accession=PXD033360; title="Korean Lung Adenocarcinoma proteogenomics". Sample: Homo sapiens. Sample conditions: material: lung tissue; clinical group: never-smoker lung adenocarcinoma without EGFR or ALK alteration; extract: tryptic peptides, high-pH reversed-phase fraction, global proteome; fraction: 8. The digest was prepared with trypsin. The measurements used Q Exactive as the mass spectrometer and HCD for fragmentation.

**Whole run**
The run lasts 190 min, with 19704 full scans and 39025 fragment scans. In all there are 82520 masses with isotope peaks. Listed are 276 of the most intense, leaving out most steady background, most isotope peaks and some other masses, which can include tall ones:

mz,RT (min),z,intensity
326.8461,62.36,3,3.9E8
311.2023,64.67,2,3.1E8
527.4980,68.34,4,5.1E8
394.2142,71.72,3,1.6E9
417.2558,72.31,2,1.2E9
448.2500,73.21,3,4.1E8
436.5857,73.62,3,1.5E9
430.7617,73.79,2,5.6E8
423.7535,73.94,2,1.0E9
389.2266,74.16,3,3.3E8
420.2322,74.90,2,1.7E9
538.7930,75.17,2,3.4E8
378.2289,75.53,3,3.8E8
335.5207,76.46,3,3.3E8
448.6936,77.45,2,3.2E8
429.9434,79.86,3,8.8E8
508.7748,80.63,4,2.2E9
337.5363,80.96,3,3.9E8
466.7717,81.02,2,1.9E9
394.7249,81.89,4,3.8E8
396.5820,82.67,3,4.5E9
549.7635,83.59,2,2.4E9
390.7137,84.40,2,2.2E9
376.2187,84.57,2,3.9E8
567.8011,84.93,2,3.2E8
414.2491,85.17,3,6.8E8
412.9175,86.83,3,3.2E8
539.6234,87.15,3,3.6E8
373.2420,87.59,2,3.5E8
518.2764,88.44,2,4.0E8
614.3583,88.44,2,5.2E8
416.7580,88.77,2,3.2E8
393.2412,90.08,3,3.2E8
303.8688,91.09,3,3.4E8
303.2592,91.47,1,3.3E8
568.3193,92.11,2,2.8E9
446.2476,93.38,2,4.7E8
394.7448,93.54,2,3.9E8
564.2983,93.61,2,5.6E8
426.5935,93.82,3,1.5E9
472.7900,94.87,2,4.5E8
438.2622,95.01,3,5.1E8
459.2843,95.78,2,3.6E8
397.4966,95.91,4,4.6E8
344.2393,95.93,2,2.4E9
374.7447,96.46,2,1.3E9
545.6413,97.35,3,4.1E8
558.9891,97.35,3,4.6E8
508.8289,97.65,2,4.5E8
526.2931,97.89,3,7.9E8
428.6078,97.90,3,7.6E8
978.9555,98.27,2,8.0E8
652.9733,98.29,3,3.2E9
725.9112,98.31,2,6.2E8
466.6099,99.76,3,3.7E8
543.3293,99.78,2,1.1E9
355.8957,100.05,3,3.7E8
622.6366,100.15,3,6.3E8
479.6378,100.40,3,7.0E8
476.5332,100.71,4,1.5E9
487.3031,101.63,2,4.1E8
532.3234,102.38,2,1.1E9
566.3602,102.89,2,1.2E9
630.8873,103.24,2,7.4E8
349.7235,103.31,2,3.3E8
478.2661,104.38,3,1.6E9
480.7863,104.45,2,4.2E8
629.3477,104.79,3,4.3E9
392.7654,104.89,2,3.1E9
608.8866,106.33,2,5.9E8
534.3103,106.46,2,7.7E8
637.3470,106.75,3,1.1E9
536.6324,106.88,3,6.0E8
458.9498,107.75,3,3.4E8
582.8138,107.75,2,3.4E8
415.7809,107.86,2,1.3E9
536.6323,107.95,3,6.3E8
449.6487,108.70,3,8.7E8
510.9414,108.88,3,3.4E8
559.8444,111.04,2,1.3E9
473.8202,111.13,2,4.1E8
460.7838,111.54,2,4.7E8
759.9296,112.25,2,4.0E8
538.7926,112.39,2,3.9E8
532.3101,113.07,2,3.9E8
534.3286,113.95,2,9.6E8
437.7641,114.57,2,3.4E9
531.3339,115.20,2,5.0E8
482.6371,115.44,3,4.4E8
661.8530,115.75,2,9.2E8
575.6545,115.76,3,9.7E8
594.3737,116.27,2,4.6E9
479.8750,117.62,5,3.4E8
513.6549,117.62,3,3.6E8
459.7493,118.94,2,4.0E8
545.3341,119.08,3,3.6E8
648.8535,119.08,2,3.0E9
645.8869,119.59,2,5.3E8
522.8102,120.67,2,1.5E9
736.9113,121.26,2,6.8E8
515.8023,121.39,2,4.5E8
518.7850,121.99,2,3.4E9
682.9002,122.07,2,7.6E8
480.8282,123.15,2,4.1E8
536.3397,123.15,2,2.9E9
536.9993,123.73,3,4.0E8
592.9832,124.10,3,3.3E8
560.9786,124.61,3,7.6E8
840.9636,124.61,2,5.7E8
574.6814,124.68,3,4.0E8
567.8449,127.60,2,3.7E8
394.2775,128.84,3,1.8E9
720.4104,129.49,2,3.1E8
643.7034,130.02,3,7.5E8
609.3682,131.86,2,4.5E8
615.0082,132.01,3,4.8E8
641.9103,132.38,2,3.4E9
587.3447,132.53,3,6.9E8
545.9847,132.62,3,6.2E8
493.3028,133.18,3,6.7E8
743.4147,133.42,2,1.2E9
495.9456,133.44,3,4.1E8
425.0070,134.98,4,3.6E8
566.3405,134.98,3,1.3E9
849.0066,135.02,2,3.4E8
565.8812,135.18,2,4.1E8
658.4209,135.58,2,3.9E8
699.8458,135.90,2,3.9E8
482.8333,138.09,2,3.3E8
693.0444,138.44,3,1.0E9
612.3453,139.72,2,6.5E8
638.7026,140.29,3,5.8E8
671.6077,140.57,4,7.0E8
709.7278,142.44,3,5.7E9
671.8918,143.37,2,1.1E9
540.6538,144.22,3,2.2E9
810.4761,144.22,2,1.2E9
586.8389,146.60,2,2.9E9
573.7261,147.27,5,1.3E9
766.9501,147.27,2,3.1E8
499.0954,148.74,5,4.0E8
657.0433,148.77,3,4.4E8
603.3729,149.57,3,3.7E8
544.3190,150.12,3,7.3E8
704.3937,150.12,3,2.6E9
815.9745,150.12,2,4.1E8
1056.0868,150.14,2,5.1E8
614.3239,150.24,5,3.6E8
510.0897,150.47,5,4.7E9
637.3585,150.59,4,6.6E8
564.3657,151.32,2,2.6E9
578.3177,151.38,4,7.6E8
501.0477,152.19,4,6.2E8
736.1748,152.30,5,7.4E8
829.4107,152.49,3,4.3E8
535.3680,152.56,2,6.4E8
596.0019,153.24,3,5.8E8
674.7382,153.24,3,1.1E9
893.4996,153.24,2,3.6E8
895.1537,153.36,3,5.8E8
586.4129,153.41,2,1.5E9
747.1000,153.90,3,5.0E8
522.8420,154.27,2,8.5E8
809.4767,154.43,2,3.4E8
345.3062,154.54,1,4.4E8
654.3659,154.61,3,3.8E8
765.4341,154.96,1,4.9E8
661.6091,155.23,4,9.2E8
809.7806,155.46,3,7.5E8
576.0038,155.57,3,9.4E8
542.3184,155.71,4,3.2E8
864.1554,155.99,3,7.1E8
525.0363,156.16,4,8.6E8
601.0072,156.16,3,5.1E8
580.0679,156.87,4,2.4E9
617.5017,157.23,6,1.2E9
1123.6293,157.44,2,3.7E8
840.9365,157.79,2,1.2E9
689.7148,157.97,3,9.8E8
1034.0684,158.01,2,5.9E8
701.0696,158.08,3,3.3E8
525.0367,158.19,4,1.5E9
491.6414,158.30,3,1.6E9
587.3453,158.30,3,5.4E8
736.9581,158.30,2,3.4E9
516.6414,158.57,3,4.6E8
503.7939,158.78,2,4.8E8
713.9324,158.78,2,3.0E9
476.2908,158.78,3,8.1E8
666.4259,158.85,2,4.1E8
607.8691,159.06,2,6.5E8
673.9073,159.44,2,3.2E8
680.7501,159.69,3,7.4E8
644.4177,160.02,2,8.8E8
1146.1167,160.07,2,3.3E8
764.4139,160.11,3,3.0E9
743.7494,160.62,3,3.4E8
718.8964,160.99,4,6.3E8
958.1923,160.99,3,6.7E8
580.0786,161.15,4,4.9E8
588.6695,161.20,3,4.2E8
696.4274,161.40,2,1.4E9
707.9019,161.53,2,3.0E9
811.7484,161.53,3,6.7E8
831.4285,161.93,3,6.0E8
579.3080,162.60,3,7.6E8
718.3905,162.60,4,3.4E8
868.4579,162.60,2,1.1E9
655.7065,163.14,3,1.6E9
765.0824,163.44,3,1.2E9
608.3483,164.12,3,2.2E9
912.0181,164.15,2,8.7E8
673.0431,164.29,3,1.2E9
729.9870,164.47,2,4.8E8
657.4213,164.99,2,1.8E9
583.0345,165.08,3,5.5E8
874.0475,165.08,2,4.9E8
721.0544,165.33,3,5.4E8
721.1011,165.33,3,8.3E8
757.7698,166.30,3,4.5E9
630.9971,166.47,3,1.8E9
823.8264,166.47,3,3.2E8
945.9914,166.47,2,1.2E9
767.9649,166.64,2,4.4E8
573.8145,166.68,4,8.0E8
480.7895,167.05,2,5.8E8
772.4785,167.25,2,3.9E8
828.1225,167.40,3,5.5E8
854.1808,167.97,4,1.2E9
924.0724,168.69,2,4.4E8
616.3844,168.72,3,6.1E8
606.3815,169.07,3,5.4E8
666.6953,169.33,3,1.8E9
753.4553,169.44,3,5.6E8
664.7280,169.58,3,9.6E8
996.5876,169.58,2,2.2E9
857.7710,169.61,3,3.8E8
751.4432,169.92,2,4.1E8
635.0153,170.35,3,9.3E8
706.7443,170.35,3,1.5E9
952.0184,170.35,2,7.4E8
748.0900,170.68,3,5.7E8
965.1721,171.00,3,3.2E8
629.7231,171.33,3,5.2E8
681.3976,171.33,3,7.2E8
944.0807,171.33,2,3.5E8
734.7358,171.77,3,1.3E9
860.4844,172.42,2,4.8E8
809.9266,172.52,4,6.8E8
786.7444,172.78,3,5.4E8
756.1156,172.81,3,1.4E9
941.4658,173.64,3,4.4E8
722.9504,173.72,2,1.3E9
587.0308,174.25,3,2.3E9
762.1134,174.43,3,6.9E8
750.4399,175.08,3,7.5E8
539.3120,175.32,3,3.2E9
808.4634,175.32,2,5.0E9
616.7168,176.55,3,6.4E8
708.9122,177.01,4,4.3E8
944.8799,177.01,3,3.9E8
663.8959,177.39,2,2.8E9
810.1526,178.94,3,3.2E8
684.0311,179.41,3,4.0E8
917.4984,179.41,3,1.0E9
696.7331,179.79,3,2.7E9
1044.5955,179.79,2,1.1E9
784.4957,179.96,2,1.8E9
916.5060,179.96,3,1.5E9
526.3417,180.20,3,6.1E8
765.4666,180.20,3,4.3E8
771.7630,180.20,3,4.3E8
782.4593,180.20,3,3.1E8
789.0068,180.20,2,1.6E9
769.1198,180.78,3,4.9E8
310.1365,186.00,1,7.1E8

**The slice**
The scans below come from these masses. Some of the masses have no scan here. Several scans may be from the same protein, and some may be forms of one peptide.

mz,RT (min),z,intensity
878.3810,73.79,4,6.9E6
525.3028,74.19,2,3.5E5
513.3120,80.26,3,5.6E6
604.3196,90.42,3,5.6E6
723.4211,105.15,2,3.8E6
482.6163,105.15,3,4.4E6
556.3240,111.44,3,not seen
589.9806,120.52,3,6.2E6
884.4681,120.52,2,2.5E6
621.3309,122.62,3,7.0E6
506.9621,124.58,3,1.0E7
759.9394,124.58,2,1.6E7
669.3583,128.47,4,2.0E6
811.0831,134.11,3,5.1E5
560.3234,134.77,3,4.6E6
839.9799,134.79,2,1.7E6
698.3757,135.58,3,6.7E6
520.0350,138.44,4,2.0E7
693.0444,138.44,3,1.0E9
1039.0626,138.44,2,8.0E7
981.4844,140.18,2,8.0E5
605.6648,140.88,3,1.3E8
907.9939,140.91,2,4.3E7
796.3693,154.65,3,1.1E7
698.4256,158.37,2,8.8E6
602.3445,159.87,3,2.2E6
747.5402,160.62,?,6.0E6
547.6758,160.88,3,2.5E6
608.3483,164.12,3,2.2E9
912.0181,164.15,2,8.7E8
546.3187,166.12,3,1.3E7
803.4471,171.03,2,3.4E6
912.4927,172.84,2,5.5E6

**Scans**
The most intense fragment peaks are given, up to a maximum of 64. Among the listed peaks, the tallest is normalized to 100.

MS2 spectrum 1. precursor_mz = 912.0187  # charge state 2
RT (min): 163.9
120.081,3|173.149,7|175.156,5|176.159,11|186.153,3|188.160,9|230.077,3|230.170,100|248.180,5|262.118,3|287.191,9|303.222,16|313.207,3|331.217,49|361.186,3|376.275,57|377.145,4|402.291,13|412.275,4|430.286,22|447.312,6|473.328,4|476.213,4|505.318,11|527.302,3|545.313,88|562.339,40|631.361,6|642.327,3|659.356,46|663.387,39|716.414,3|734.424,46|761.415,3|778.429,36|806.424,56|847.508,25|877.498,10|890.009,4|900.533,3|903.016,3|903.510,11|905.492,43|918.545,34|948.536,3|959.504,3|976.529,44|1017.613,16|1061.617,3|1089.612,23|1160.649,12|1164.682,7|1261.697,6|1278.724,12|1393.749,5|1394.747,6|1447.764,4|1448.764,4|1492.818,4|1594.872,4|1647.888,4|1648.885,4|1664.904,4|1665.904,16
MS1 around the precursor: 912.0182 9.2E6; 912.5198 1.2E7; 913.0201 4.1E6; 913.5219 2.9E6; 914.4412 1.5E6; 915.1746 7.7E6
Putative peptide: [+229.1629]-TVDNFVALATGEK[+229.1629]
Confidence: 0.99
Also possible: n/a
Source protein: Peptidyl-prolyl cis-trans isomerase B (PPIB, P23284)
Interpreted peaks:
ion	m/z
F immonium	120.08
int. DN	230.08
whole tag	230.17
int. NF	262.12
a1	303.22
b1	331.22
int. NFV	361.19
y1	376.28
int. DNF	377.15
a2	402.29
b2-H2O	412.28
b2	430.29
int. VDNF	476.21
y2	505.32
b3-H2O	527.30
b3	545.31
y3	562.34
a4	631.36
b4-NH3	642.33
b4	659.36
y4	663.39
y5-H2O	716.41
y5	734.42
a5	778.43
b5	806.42
y6	847.51
a6	877.50
y7-H2O	900.53
precursor-H2O 2+	903.02
precursor-NH3 2+	903.51
b6	905.49
y7	918.55
a7	948.54
b7-NH3	959.50
b7	976.53
y8	1017.61
a8	1061.62
b8	1089.61
b9	1160.65
y9	1164.68
b10	1261.70
y10	1278.72
y11	1393.75
y11 13C	1394.75
b12	1447.76
b12 13C	1448.76
y12	1492.82

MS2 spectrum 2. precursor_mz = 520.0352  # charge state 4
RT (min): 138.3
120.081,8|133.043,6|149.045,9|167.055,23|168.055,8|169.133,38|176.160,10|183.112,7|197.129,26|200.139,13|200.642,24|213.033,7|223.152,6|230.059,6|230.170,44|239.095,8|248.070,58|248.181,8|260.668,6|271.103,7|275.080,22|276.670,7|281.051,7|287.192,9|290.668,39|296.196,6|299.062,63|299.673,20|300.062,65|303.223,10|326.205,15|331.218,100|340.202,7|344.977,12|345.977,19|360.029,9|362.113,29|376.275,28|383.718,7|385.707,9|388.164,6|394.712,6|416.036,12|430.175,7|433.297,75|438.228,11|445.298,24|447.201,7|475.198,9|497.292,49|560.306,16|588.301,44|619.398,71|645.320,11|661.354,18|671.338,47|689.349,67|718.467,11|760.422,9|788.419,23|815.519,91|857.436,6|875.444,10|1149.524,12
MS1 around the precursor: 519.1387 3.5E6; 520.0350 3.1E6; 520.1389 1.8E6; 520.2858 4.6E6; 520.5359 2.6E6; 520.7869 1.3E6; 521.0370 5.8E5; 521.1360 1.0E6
Putative peptide: [+229.1629]-TPC[+57.0215]TVSC[+57.0215]NIPVVSGK[+229.1629]
Confidence: 0.99
Also possible: n/a
Source protein: Fibrinogen beta chain (FGB, P02675)
Interpreted peaks:
ion	m/z
C(cam) immonium	133.04
int. PV-CO	169.13
int. PV	197.13
int. SC[+57.0215]-H2O	230.06
whole tag	230.17
int. SC[+57.0215]	248.07
y3 2+	260.67
int. C[+57.0215]N	275.08
int. PVV	296.20
a1	303.22
b1	331.22
int. SC[+57.0215]N	362.11
y1	376.28
int. C[+57.0215]NI	388.16
y2	433.30
int. SC[+57.0215]NI	475.20
a3	560.31
b3	588.30
y4	619.40
a4	661.35
b4-H2O	671.34
b4	689.35
y5	718.47
a5	760.42
b5	788.42
y6	815.52
b6-H2O	857.44
b6	875.44
b8	1149.52

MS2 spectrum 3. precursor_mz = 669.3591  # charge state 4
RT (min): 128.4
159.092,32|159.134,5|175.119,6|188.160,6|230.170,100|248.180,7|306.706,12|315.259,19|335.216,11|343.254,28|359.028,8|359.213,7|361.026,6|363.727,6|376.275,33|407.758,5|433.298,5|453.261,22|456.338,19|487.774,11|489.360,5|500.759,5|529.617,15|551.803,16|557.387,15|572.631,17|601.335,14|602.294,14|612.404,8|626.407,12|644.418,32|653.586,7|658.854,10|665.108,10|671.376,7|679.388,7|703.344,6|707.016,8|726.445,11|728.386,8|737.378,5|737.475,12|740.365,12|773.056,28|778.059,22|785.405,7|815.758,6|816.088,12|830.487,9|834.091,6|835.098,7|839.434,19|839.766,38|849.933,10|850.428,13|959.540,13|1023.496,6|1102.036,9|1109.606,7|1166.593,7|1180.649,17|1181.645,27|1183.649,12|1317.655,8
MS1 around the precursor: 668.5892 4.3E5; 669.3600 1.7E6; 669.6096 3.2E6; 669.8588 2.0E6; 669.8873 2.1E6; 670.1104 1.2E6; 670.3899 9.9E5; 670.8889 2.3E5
Putative peptide: [+229.1629]-ILTSWEENDRVQC[+57.0215]AGGPRK[+229.1629]
Confidence: 0.99
Also possible: n/a
Source protein: Serine/threonine-protein phosphatase 6 regulatory subunit 1 (PPP6R1, Q9UPN7)
Interpreted peaks:
ion	m/z
W immonium	159.09
whole tag	230.17
y3-NH3 2+	306.71
a1	315.26
y4-NH3 2+	335.22
b1	343.25
y5-NH3 2+	363.73
y1	376.28
y6 2+	407.76
y10 3+	453.26
b2	456.34
y7 2+	487.77
y12 3+	529.62
y8 2+	551.80
b3	557.39
y13 3+	572.63
y9 2+	601.34
y3-NH3	612.40
b4-H2O	626.41
b4	644.42
precursor-NH3 4+	665.11
y10 2+	679.39
y5-NH3	726.45
b10 2+	737.38
y17 3+	740.37
y18 3+	778.06
y12-NH3 2+	785.41
y13-NH3 2+	849.93
y13-NH3 2+ 13C	850.43
b6	959.54
b16 2+	1023.50
y18 2+	1166.59
b9	1317.66

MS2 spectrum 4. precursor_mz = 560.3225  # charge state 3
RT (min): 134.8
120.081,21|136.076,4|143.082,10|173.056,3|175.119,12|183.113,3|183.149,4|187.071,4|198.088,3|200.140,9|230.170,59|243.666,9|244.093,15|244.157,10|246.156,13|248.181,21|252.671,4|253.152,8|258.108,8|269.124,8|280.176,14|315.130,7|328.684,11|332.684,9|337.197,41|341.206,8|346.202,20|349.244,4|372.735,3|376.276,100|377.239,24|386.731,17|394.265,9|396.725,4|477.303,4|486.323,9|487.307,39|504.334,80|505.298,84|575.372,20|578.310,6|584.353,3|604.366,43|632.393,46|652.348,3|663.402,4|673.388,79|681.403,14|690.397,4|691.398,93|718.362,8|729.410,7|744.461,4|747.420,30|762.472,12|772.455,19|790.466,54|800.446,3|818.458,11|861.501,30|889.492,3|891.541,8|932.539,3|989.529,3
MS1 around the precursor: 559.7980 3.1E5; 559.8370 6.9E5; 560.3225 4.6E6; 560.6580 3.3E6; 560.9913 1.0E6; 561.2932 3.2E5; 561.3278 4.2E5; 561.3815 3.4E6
Putative peptide: [+229.1629]-FQVSVAADGAQK[+229.1629]
Confidence: 0.99
Also possible: n/a
Source protein: Serine/threonine-protein kinase WNK1 (WNK1, Q9H4A3)
Interpreted peaks:
ion	m/z
F immonium	120.08
int. AA	143.08
int. DG	173.06
int. AD	187.07
whole tag	230.17
int. ADG	244.09
y2-NH3 2+	244.16
y2 2+	252.67
int. AAD	258.11
int. AADG	315.13
a1	349.24
y1	376.28
b1	377.24
a2	477.30
y2-H2O	486.32
y2-NH3	487.31
y2	504.33
b2	505.30
y3	575.37
b3	604.37
y4	632.39
a4	663.40
b4-H2O	673.39
b4	691.40
y5-H2O	729.41
y5	747.42
a5	762.47
b5-H2O	772.46
b5	790.47
y6-H2O	800.45
y6	818.46
b6	861.50
y7	889.49
b7	932.54

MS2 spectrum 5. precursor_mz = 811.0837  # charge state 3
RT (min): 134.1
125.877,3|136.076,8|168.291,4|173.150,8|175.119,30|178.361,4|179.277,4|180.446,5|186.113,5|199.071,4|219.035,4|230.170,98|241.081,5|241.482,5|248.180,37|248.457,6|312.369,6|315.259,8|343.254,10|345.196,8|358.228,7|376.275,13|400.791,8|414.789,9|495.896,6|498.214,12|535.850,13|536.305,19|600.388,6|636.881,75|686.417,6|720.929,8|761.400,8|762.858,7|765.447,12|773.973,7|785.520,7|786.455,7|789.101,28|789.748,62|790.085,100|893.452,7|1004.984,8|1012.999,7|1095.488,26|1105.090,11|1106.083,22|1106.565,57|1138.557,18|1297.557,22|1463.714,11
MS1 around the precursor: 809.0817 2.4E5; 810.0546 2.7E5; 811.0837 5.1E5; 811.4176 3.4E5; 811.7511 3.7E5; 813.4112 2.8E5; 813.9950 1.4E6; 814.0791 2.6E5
Putative peptide: [+229.1629]-IQK[+229.1629]LESDVSAQM[+15.9949]EYC[+57.0215]R
Confidence: 0.99
Also possible: n/a
Source protein: Fibrinogen beta chain (FGB, P02675)
Interpreted peaks:
ion	m/z
Y immonium	136.08
y1	175.12
whole tag	230.17
a1	315.26
b1	343.25
b3 2+	414.79
y3	498.21
b5 2+	535.85
int. K[+229.1629]LE	600.39
b7 2+	636.88
b8 2+	686.42
b9-H2O 2+	720.93
b10 2+	765.45
precursor-CH4SO 3+	789.75
precursor-CH4SO 3+ 13C	790.09
y9-CH4SO	1095.49

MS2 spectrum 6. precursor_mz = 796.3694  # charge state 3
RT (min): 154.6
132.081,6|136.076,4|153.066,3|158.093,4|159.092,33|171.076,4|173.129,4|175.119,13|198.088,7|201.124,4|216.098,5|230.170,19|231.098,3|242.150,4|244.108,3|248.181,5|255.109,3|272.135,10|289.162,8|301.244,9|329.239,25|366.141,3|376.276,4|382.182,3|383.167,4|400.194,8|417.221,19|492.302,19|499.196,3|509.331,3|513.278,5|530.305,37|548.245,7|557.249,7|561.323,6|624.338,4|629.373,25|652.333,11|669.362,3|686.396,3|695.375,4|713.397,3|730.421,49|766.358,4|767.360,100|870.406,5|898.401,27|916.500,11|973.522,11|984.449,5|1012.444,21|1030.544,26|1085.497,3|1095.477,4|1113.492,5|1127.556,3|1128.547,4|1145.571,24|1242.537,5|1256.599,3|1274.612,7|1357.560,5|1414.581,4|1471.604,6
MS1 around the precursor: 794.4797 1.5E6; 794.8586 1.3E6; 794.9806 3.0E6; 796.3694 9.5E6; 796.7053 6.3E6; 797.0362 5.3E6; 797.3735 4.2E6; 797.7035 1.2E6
Putative peptide: [+229.1629]-VYC[+57.0215]DMNTEN[+0.9840]GGWTVIQNR
Confidence: 0.99
Also possible: n/a
Source protein: Fibrinogen beta chain (FGB, P02675)
Interpreted peaks:
ion	m/z
Y immonium	136.08
y1-NH3	158.09
W immonium	159.09
int. TV-CO	173.13
y1	175.12
int. NT-H2O	198.09
int. TV	201.12
int. NT	216.10
whole tag	230.17
int. TE	231.10
int. IQ	242.15
int. GW	244.11
y2-NH3	272.14
y2	289.16
a1	301.24
b1	329.24
y3-NH3	400.19
y3	417.22
b2	492.30
y4-NH3	513.28
y4	530.31
a3	624.34
y5	629.37
b3	652.33
y6-NH3	713.40
y6	730.42
b4	767.36
a5	870.41
b5	898.40
y7	916.50
y8	973.52
a6	984.45
b6	1012.44
y9	1030.54
a7	1085.50
b7-H2O	1095.48
b7	1113.49
y10-H2O	1127.56
y10-NH3	1128.55
y10	1145.57
b8	1242.54
y11-H2O	1256.60
y11	1274.61
b9	1357.56
b10	1414.58
b11	1471.60

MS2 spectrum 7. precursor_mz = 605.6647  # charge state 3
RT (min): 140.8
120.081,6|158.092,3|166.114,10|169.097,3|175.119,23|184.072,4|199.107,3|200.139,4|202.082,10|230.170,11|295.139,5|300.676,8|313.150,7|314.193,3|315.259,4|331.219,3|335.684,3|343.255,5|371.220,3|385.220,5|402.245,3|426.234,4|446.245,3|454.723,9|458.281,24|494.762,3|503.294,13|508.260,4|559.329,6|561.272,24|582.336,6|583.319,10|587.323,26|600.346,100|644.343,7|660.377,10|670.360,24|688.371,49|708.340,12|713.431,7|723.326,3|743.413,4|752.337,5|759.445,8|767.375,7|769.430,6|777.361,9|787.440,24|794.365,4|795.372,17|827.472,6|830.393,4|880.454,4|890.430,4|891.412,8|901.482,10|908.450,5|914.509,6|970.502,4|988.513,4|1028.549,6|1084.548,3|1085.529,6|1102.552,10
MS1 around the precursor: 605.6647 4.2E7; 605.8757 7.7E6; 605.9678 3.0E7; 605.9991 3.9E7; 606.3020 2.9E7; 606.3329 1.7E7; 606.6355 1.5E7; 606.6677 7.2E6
Putative peptide: [+229.1629]-IDETVNSNIPTNLR
Confidence: 0.99
Also possible: n/a
Source protein: Fibrinogen beta chain (FGB, P02675)
Interpreted peaks:
ion	m/z
y1-NH3	158.09
y1	175.12
int. NS-H2O	184.07
int. PT	199.11
int. NS	202.08
whole tag	230.17
int. PTN-H2O	295.14
y5 2+	300.68
int. PTN	313.15
a1	315.26
b1	343.26
y3-NH3	385.22
y3	402.25
int. NIPT	426.23
b2	458.28
y4	503.29
a3	559.33
y5-H2O	582.34
y5-NH3	583.32
b3	587.32
y5	600.35
a4	660.38
b4-H2O	670.36
b4	688.37
y6	713.43
a5	759.45
b5-H2O	769.43
b5	787.44
y7	827.47
b6	901.48
y8	914.51
b7-H2O	970.50
b7	988.51
y9	1028.55
b8-H2O	1084.55
b8-NH3	1085.53
b8	1102.55

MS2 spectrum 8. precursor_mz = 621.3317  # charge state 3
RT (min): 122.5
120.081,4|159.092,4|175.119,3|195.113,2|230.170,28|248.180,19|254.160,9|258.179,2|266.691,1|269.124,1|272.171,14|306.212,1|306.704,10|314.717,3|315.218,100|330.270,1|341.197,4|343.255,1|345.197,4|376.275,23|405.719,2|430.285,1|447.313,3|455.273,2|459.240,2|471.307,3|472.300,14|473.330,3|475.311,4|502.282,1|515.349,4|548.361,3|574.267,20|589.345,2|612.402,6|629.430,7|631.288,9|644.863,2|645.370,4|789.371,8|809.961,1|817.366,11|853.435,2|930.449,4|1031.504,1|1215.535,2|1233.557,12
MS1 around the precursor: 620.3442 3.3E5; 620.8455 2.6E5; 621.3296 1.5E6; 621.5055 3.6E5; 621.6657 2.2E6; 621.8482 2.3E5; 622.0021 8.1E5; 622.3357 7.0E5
Putative peptide: [+229.1629]-DNDGWLTSDPRK[+229.1629]
Confidence: 0.99
Also possible: n/a
Source protein: Fibrinogen beta chain (FGB, P02675)
Interpreted peaks:
ion	m/z
W immonium	159.09
whole tag	230.17
int. PR	254.16
y2-NH3 2+	258.18
y2 2+	266.69
y3-NH3 2+	306.70
y3 2+	315.22
b1	345.20
y1	376.28
b2	459.24
y2-NH3	515.35
b3	574.27
y3-NH3	612.40
y3	629.43
b4	631.29
y9 2+	644.86
a5	789.37
b5	817.37
b6	930.45
b7	1031.50
b9	1233.56

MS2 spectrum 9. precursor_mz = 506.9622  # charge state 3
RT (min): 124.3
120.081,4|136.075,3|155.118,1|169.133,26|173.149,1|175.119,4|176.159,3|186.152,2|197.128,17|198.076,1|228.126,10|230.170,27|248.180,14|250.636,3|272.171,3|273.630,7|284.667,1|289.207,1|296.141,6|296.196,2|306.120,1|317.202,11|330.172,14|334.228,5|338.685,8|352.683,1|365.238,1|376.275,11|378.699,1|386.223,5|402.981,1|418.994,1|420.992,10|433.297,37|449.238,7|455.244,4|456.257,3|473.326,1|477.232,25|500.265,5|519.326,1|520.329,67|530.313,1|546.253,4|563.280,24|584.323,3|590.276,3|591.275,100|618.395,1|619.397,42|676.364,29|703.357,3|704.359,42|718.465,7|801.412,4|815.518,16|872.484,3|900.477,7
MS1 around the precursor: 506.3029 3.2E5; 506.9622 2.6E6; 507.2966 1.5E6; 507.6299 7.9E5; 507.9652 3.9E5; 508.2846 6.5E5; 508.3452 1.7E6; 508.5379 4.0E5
Compared with scan 2, this peptide measures about 558.25 Da lighter. The peaks in common include scan 2's y1, y2, y4, y5 and y6. Shifted by that mass: scan 2's b6 to 317.20 (b1 here), b8 to 591.28 (b3 here).
Putative peptide: [+229.1629]-SC[+57.0215]NIPVVSGK[+229.1629]
Confidence: 0.99
Also possible: n/a
Source protein: Fibrinogen beta chain (FGB, P02675)
Interpreted peaks:
ion	m/z
int. PV-CO	169.13
int. PV	197.13
whole tag	230.17
a1	289.21
int. PVV	296.20
b1	317.20
y1	376.28
y2	433.30
a2	449.24
b2	477.23
y3	520.33
a3	563.28
b3	591.28
y4	619.40
a4	676.36
b4	704.36
y5	718.47
b5	801.41
y6	815.52
a6	872.48
b6	900.48

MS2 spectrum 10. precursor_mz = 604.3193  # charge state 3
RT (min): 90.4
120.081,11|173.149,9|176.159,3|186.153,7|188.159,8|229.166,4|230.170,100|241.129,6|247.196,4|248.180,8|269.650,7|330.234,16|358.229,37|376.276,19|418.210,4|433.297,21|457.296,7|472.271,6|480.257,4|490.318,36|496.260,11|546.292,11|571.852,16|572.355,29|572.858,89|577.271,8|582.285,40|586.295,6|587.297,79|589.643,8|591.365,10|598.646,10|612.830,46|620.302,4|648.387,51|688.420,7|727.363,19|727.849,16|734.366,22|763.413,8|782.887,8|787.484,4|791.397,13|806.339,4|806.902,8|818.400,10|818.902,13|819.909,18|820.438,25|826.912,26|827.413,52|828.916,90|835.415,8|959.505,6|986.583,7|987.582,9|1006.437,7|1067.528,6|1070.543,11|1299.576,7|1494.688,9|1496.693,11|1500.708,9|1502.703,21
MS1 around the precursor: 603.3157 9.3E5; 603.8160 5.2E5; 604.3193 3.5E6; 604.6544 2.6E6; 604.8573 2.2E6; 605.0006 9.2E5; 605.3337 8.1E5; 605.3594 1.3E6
Putative peptide: [+229.1629]-QGGDFTRGDGTGGK[+229.1629]
Confidence: 0.99
Also possible: n/a
Source protein: Peptidyl-prolyl cis-trans isomerase B (PPIB, P23284)
Interpreted peaks:
ion	m/z
F immonium	120.08
whole tag	230.17
a1	330.23
b1	358.23
y1	376.28
y2	433.30
b3	472.27
y8-NH3 2+	480.26
y3	490.32
b7 2+	496.26
b9 2+	582.29
b4	587.30
y4	591.37
precursor-NH3 3+	598.65
y10 2+	612.83
y5	648.39
y13 2+	727.36
b5	734.37
y6	763.41
y7	820.44
b6	835.42
y8-NH3	959.51

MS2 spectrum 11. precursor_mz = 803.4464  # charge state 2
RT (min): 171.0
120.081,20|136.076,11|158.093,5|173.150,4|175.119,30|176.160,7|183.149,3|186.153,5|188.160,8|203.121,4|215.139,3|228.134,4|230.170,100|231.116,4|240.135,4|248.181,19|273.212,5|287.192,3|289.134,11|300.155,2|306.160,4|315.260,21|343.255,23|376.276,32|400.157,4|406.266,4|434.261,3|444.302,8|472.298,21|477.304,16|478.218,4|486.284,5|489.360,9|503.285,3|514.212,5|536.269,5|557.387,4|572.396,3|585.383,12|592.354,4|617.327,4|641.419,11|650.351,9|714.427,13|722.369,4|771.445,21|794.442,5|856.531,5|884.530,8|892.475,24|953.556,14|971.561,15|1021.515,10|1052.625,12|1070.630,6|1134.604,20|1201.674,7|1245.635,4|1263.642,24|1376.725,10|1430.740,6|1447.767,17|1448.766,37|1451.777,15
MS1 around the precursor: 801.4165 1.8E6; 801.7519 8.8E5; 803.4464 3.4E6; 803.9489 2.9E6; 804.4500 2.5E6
Putative peptide: [+229.1629]-IELEGISVMVMR
Confidence: 0.99
Also possible: n/a
Source protein: Gigaxonin (GAN, Q9H2C0)
Interpreted peaks:
ion	m/z
y1-NH3	158.09
y1	175.12
int. VM-CO	203.12
whole tag	230.17
int. VM	231.12
y2-NH3	289.13
int. LEG	300.16
y2	306.16
a1	315.26
b1	343.26
a2	444.30
b2	472.30
y4	536.27
a3	557.39
b3	585.38
b4	714.43
y6	722.37
b5	771.45
precursor-H2O 2+	794.44
a6	856.53
b6	884.53
y8	892.48
b7-H2O	953.56
b7	971.56
y9	1021.52
b8-H2O	1052.63
b8	1070.63
y10	1134.60
b9	1201.67
y11-H2O	1245.64
y11	1263.64

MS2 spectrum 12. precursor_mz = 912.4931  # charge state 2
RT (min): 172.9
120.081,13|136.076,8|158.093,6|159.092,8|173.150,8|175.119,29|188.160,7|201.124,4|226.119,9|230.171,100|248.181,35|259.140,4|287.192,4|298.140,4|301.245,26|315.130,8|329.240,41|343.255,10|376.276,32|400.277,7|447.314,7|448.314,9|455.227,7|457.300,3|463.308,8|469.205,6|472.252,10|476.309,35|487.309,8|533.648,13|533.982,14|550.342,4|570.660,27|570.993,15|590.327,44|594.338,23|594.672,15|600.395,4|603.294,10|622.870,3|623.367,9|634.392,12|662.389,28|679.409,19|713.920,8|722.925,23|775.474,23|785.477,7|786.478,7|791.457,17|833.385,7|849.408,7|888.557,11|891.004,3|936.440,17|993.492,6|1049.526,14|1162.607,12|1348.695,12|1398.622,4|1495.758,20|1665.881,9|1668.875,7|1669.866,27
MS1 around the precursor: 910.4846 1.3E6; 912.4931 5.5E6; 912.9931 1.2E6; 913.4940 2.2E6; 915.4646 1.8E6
Putative peptide: [+229.1629]-VFWLLSGSDSQVTR
Confidence: 0.99
Also possible: n/a
Source protein: Threonine synthase-like 2 (THNSL2, Q86YJ6)
Interpreted peaks:
ion	m/z
F immonium	120.08
y1-NH3	158.09
W immonium	159.09
y1	175.12
whole tag	230.17
y2-NH3	259.14
a1	301.25
b1	329.24
a2	448.31
b2	476.31
y5	590.33
a3	634.39
b3	662.39
b4	775.47
y8	849.41
b5	888.56
y9	936.44
y10	1049.53
y11	1162.61
y12	1348.70
y13	1495.76

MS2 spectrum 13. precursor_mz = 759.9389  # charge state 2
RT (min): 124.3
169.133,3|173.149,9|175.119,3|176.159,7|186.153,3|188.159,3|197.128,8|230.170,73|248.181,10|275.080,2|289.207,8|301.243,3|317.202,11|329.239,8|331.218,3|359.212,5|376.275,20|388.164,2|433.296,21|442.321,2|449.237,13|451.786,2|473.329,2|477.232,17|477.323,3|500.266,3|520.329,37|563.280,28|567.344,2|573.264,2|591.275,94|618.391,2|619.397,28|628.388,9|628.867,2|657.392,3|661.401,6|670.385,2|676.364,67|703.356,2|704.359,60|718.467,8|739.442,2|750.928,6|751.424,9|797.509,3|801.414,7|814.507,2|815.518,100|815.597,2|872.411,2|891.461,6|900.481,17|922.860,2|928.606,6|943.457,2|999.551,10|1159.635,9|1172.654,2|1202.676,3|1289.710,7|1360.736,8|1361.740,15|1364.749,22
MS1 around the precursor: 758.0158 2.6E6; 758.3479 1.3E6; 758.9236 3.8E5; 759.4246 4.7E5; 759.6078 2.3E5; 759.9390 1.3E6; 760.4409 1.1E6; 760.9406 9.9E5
Same neutral mass as scan 9, at another charge and at about the same time. Recurring here: that scan's b5, b6, y1, y2, y3, y4, y5 and y6.
Putative peptide: [+229.1629]-SC[+57.0215]NIPVVSGK[+229.1629]
Confidence: 0.99
Also possible: n/a
Source protein: Fibrinogen beta chain (FGB, P02675)
Interpreted peaks:
ion	m/z
int. PV-CO	169.13
int. PV	197.13
whole tag	230.17
int. C[+57.0215]N	275.08
a1	289.21
b1	317.20
y1	376.28
int. C[+57.0215]NI	388.16
y2	433.30
a2	449.24
b2	477.23
y3	520.33
a3	563.28
b3-H2O	573.26
b3	591.28
y4	619.40
a4	676.36
b4	704.36
y5	718.47
precursor-H2O 2+	750.93
precursor-NH3 2+	751.42
y6-H2O	797.51
b5	801.41
y6	815.52
b6	900.48
y7	928.61
b7	999.55
y9	1202.68

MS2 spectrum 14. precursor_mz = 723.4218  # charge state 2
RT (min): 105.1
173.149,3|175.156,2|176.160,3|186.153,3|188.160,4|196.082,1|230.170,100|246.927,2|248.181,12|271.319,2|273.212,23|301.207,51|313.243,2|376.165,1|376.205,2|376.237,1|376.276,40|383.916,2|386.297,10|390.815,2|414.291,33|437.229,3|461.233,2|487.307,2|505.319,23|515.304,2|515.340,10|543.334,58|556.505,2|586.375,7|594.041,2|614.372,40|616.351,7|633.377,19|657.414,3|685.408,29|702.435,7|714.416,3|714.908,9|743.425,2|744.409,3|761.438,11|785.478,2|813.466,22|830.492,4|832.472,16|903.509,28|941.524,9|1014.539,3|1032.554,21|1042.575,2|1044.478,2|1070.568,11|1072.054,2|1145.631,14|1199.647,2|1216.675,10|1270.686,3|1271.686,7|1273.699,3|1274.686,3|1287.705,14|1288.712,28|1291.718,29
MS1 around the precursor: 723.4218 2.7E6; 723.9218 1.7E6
Putative peptide: [+229.1629]-ALEAAQQEK[+229.1629]
Confidence: 0.99
Also possible: n/a
Source protein: TBC1 domain family member 2A (TBC1D2, Q9BYX2)
Interpreted peaks:
ion	m/z
whole tag	230.17
a1	273.21
b1	301.21
y1	376.28
a2	386.30
b2	414.29
y2-H2O	487.31
y2	505.32
a3	515.34
b3	543.33
a4	586.38
b4	614.37
y3-NH3	616.35
y3	633.38
a5	657.41
b5	685.41
precursor-H2O 2+	714.42
precursor-NH3 2+	714.91
y4-H2O	743.43
y4-NH3	744.41
y4	761.44
b6	813.47
y5	832.47
y6	903.51
b7	941.52
y7-H2O	1014.54
y7	1032.55
a8	1042.58
b8	1070.57
y8	1145.63

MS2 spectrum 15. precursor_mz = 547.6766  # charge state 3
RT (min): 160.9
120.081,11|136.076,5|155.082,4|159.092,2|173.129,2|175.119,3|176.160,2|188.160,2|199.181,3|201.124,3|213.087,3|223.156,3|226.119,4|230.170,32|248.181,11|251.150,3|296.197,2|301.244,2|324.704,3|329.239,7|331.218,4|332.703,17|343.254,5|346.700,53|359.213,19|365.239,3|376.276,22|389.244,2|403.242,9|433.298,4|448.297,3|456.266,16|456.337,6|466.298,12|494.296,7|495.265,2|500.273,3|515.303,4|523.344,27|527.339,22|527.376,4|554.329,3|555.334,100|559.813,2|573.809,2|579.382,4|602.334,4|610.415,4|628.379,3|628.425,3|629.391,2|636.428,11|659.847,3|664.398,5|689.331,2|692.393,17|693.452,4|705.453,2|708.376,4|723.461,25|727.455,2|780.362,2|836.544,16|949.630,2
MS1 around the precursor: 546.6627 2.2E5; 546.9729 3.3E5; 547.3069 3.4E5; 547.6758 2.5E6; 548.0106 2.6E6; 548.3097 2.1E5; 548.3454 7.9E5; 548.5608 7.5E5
Putative peptide: [+229.1629]-EPVHLLSLFK[+229.1629]
Confidence: 0.99
Also possible: n/a
Source protein: Scinderin (SCIN, Q9Y6U3)
Interpreted peaks:
ion	m/z
F immonium	120.08
int. LS-CO	173.13
int. LS	201.12
int. HL-CO	223.16
whole tag	230.17
int. HL	251.15
a1	331.22
b4 2+	346.70
b1	359.21
y1	376.28
b5 2+	403.24
b2	456.27
b7-H2O 2+	494.30
y2	523.34
a3	527.34
b3	555.33
y3	636.43
a4	664.40
b4	692.39
y4-H2O	705.45
y4	723.46
y5	836.54
y6	949.63

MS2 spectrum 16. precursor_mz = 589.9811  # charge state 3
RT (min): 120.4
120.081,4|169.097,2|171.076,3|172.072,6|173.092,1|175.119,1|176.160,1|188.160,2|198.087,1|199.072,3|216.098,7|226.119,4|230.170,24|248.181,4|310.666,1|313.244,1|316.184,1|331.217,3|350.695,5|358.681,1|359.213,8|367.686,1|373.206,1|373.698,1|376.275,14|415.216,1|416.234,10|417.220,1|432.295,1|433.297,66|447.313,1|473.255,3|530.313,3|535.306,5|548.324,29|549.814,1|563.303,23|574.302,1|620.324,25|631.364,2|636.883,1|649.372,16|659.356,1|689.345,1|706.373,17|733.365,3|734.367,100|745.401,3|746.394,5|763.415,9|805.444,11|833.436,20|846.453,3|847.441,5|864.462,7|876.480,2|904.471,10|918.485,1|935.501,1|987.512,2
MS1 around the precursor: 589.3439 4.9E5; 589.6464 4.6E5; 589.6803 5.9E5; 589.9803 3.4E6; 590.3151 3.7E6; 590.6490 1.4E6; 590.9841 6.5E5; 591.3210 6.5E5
Putative peptide: [+229.1629]-Q[+0.9840]GFGNVATNTDGK[+229.1629]
Confidence: 0.99
Also possible: n/a
Source protein: Fibrinogen beta chain (FGB, P02675)
Interpreted peaks:
ion	m/z
F immonium	120.08
int. GN	172.07
int. AT	173.09
int. TN-H2O	198.09
int. TN	216.10
whole tag	230.17
y4-H2O 2+	316.18
a1	331.22
b1	359.21
y5-H2O 2+	373.21
y5-NH3 2+	373.70
y1	376.28
b2	416.23
y2	433.30
y3-H2O	530.31
a3	535.31
y3	548.32
b3	563.30
b4	620.32
y4-H2O	631.36
y4	649.37
a5	706.37
b5	734.37
y5-H2O	745.40
y5-NH3	746.39
y5	763.42
a6	805.44
b6	833.44
y6-H2O	846.45
y6-NH3	847.44
y6	864.46
a7	876.48
b7	904.47
y7	935.50
b8-H2O	987.51

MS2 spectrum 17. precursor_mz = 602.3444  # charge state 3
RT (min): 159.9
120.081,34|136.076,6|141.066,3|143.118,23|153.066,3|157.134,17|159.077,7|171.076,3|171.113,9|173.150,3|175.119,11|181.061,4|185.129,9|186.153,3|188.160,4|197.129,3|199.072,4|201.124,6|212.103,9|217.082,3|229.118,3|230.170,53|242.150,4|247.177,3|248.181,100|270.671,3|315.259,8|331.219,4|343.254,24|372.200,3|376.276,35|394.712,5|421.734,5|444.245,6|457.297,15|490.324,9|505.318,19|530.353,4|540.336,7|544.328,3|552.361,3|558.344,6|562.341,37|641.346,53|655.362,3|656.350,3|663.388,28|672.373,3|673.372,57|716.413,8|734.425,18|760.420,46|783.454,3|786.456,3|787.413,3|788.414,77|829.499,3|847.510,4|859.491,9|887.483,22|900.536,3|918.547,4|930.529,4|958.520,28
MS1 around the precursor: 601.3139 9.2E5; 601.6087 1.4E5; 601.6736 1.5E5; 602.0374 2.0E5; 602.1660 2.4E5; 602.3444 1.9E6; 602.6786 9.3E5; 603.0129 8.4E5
Compared with scan 1, this peptide measures about 18.01 Da lighter. Shared peaks include scan 1's b1, y1, y2, y3, y4, y5, y6 and y7. Moved by the same mass: scan 1's b4 to 641.35, b5 to 788.41, b6 to 887.48, b7 to 958.52.
Putative peptide: [+229.1629]-TVD[-18.0106]NFVALATGEK[+229.1629]
Confidence: 0.85
Also possible: another sequence or form, probability 0.15
Source protein: Peptidyl-prolyl cis-trans isomerase B (PPIB, P23284)
Interpreted peaks:
ion	m/z
F immonium	120.08
int. TG-H2O	141.07
int. VA-CO	143.12
int. AL-CO	157.13
int. TG	159.08
int. VA	171.11
int. AL	185.13
whole tag	230.17
b1	331.22
y1	376.28
y2	505.32
y3-H2O	544.33
y3	562.34
b4	641.35
y4	663.39
y5-H2O	716.41
y5	734.43
a5	760.42
b5	788.41
y6-H2O	829.50
y6	847.51
a6	859.49
b6	887.48
y7-H2O	900.54
y7	918.55
a7	930.53
b7	958.52

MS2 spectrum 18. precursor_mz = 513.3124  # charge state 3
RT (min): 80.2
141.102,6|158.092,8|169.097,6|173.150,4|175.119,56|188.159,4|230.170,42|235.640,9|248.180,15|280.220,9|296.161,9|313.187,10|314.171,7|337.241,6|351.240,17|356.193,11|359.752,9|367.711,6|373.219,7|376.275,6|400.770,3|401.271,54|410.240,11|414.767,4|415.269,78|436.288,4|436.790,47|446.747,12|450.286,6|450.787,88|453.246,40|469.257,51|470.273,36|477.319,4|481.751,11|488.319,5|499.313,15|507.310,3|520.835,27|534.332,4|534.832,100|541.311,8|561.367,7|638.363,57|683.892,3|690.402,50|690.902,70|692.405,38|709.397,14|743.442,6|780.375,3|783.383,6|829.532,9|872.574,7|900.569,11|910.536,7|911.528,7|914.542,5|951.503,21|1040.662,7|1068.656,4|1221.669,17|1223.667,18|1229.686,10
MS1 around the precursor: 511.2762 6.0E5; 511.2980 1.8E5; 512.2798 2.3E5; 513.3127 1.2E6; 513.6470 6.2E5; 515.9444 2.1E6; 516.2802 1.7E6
Putative peptide: [+229.1629]-K[+229.1629]GGQAPAPPTR
Confidence: 0.99
Also possible: n/a
Source protein: Scinderin (SCIN, Q9Y6U3)
Interpreted peaks:
ion	m/z
int. AP-CO	141.10
y1-NH3	158.09
int. AP	169.10
y1	175.12
whole tag	230.17
y4 2+	235.64
int. PPT	296.16
b3 2+	351.24
y3-NH3	356.19
y3	373.22
b4 2+	415.27
b5 2+	450.79
y4-NH3	453.25
y4	470.27
b6 2+	499.31
precursor-H2O 3+	507.31
b7 2+	534.83
y5	541.31
y6	638.36
y7	709.40
b4	829.53
a5	872.57
b5	900.57
y10	951.50
a7	1040.66
b7	1068.66

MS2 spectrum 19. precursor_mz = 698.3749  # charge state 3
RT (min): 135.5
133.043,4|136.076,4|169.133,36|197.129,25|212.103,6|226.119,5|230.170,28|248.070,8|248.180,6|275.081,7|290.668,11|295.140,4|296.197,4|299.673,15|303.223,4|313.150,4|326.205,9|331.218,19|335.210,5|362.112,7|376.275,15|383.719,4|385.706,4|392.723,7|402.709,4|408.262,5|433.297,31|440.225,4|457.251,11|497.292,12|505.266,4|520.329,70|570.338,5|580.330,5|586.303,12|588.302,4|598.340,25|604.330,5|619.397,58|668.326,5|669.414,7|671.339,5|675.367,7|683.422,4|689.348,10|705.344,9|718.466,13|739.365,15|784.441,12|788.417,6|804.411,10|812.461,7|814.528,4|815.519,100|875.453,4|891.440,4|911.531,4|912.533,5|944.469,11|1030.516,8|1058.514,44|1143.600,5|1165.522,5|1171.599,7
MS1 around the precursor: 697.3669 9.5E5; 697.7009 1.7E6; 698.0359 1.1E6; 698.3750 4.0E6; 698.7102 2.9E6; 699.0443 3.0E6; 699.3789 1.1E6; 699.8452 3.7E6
Putative peptide: no reliable match

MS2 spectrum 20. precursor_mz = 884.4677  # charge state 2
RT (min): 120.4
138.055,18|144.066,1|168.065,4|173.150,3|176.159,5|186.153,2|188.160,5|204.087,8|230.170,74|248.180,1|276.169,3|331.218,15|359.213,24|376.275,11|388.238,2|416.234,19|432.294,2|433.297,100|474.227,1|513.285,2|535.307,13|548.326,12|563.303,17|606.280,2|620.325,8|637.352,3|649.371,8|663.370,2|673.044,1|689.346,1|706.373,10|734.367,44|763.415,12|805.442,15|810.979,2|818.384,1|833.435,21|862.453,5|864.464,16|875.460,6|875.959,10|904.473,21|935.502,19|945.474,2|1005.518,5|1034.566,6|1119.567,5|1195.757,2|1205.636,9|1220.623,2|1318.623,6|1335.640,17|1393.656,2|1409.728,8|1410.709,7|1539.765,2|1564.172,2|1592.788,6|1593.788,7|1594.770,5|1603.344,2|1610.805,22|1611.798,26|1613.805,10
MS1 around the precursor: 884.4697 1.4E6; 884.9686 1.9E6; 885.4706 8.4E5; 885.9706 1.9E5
The same neutral mass as scan 16, in a different charge state and at about the same time. Shared peaks include that scan's b7, y1, y2, y3, y4, y5, y6 and y7.
Putative peptide: [+229.1629]-Q[+0.9840]GFGNVATNTDGK[+229.1629]
Confidence: 0.99
Also possible: n/a
Source protein: Fibrinogen beta chain (FGB, P02675)
Interpreted peaks:
ion	m/z
whole tag	230.17
a1	331.22
b1	359.21
y1	376.28
a2	388.24
b2	416.23
y2	433.30
a3	535.31
y3	548.33
b3	563.30
b4	620.33
y4	649.37
a5	706.37
b5	734.37
y5	763.42
a6	805.44
b6	833.44
y6	864.46
precursor-H2O 2+	875.46
precursor-NH3 2+	875.96
b7	904.47
y7	935.50
b8	1005.52
y8	1034.57
b9	1119.57
y10	1205.64
b10	1220.62
b11-NH3	1318.62
b11	1335.64
y12	1409.73

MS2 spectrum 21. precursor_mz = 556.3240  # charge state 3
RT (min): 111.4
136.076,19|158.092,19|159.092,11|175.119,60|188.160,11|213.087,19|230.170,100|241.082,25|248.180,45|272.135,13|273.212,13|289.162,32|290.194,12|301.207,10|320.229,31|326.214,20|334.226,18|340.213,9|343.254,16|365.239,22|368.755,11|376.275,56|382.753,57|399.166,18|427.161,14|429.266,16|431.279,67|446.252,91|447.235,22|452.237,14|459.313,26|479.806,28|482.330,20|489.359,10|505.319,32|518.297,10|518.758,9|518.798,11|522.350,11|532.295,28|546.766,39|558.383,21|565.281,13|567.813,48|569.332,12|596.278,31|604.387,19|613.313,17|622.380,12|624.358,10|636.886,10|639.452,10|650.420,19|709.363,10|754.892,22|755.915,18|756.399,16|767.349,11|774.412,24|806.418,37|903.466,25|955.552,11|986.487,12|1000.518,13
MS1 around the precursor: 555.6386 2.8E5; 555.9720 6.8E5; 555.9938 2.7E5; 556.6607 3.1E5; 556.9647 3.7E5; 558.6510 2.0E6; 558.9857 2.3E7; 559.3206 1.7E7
Putative peptide: [+229.1629]-LRPAPPPISGGGYR
Confidence: 0.99
Also possible: n/a
Source protein: Fibrinogen beta chain (FGB, P02675)
Interpreted peaks:
ion	m/z
Y immonium	136.08
y1-NH3	158.09
y1	175.12
whole tag	230.17
b3-NH3 2+	290.19
b4 2+	334.23
b1	343.25
b5 2+	382.75
b6 2+	431.28
y9 2+	452.24
b7 2+	479.81
b2-NH3	482.33
y6	596.28
b11 2+	636.89
b4-NH3	650.42
y7	709.36
y8	806.42
y9	903.47
y10	1000.52

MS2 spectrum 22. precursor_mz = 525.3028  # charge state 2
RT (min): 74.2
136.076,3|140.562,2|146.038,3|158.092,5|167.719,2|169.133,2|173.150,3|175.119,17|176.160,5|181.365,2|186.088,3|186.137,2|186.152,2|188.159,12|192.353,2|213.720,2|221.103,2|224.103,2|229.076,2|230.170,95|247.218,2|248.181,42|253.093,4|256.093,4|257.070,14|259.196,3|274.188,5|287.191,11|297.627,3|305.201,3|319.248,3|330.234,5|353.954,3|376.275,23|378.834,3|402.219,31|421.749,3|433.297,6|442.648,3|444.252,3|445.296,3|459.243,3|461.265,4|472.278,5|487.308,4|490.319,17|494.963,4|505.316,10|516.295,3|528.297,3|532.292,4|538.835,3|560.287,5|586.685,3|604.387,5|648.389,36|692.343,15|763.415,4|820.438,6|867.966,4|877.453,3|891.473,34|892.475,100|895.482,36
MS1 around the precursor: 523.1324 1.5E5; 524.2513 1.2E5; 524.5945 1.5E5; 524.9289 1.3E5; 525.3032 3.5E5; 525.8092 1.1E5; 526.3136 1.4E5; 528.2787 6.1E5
Against scan 10, this peptide measures about 761.35 Da lighter. The peaks in common include scan 10's y1, y2, y3, y5 and y6.
Putative peptide: [+229.1629]-GDGTGGK[+229.1629]
Confidence: 0.98
Also possible: n/a
Source protein: Peptidyl-prolyl cis-trans isomerase B (PPIB, P23284)
Interpreted peaks:
ion	m/z
whole tag	230.17
a1	259.20
b1	287.19
y1	376.28
b2	402.22
y2	433.30
b3	459.24
y3	490.32
precursor-H2O 2+	516.30
a4	532.29
b4	560.29
y5	648.39
y6	763.42

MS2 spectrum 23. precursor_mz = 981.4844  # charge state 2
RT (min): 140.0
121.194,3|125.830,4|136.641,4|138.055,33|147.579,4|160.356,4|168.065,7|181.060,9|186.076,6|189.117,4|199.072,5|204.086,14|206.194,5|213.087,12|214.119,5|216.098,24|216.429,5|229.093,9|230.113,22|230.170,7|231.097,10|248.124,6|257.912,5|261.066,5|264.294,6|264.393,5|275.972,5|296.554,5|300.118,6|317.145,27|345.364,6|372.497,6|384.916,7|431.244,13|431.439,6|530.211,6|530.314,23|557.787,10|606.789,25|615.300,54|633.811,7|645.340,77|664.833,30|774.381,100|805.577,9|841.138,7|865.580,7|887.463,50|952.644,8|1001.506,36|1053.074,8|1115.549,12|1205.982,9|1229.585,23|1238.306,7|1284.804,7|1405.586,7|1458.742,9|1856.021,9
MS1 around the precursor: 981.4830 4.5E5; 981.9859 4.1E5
Putative peptide: [+229.1629]-NSVDELNNNVEAVSQT
Confidence: 0.99
Also possible: n/a
Source protein: Fibrinogen beta chain (FGB, P02675)
Interpreted peaks:
ion	m/z
int. NV	214.12
int. SQ	216.10
int. NN	229.09
y2-H2O	230.11
whole tag	230.17
y2-NH3	231.10
y2	248.12
y3-H2O	317.15
b2	431.24
b3	530.31
b4	645.34
b5	774.38
b6	887.46
b7	1001.51
b8	1115.55
b9	1229.59

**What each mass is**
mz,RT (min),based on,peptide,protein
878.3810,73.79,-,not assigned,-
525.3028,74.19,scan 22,[+229.1629]-GDGTGGK[+229.1629],PPIB
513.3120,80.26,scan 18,[+229.1629]-K[+229.1629]GGQAPAPPTR,SCIN
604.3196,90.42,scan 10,[+229.1629]-QGGDFTRGDGTGGK[+229.1629],PPIB
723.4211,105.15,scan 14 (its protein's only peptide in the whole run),[+229.1629]-ALEAAQQEK[+229.1629],TBC1D2 (rests on one peptide)
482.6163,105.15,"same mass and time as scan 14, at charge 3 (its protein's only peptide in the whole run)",[+229.1629]-ALEAAQQEK[+229.1629],TBC1D2 (rests on one peptide)
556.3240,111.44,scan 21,[+229.1629]-LRPAPPPISGGGYR,FGB
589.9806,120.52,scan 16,[+229.1629]-Q[+0.9840]GFGNVATNTDGK[+229.1629],FGB
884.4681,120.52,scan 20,[+229.1629]-Q[+0.9840]GFGNVATNTDGK[+229.1629],FGB
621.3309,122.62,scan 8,[+229.1629]-DNDGWLTSDPRK[+229.1629],FGB
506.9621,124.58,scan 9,[+229.1629]-SC[+57.0215]NIPVVSGK[+229.1629],FGB
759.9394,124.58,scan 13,[+229.1629]-SC[+57.0215]NIPVVSGK[+229.1629],FGB
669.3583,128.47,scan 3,[+229.1629]-ILTSWEENDRVQC[+57.0215]AGGPRK[+229.1629],PPP6R1
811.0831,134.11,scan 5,[+229.1629]-IQK[+229.1629]LESDVSAQM[+15.9949]EYC[+57.0215]R,FGB
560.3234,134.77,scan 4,[+229.1629]-FQVSVAADGAQK[+229.1629],WNK1
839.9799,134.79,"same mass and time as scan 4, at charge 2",[+229.1629]-FQVSVAADGAQK[+229.1629],WNK1
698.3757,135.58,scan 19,not assigned,-
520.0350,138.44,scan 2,[+229.1629]-TPC[+57.0215]TVSC[+57.0215]NIPVVSGK[+229.1629],FGB
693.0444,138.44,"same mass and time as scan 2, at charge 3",[+229.1629]-TPC[+57.0215]TVSC[+57.0215]NIPVVSGK[+229.1629],FGB
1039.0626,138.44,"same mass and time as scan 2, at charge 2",[+229.1629]-TPC[+57.0215]TVSC[+57.0215]NIPVVSGK[+229.1629],FGB
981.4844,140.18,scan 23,[+229.1629]-NSVDELNNNVEAVSQT,FGB
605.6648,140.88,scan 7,[+229.1629]-IDETVNSNIPTNLR,FGB
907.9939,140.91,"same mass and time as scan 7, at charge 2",[+229.1629]-IDETVNSNIPTNLR,FGB
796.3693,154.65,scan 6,[+229.1629]-VYC[+57.0215]DMNTEN[+0.9840]GGWTVIQNR,FGB
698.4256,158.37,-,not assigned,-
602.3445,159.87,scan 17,[+229.1629]-TVD[-18.0106]NFVALATGEK[+229.1629],PPIB
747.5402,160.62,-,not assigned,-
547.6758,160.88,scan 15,[+229.1629]-EPVHLLSLFK[+229.1629],SCIN
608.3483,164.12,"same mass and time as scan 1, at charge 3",[+229.1629]-TVDNFVALATGEK[+229.1629],PPIB
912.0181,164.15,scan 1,[+229.1629]-TVDNFVALATGEK[+229.1629],PPIB
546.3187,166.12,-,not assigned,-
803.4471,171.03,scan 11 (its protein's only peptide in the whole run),[+229.1629]-IELEGISVMVMR,GAN (rests on one peptide)
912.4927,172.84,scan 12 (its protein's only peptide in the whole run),[+229.1629]-VFWLLSGSDSQVTR,THNSL2 (rests on one peptide)

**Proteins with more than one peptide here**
- Scans 1, 10, 17 and 22: 3 peptides of Peptidyl-prolyl cis-trans isomerase B (PPIB, P23284). These scans cover residues 72-84 and 103-116 of its 216 residues.
- Scans 2, 5, 6, 7, 8, 9, 13, 16, 20, 21 and 23: 9 peptides of Fibrinogen beta chain (FGB, P02675). These scans cover residues 59-72, 125-140, 183-196, 209-239, 268-285, 301-313 and 411-422 of its 491 residues.
- Scans 15 and 18: 2 peptides of Scinderin (SCIN, Q9Y6U3). These scans cover residues 478-487 and 501-511 of its 715 residues.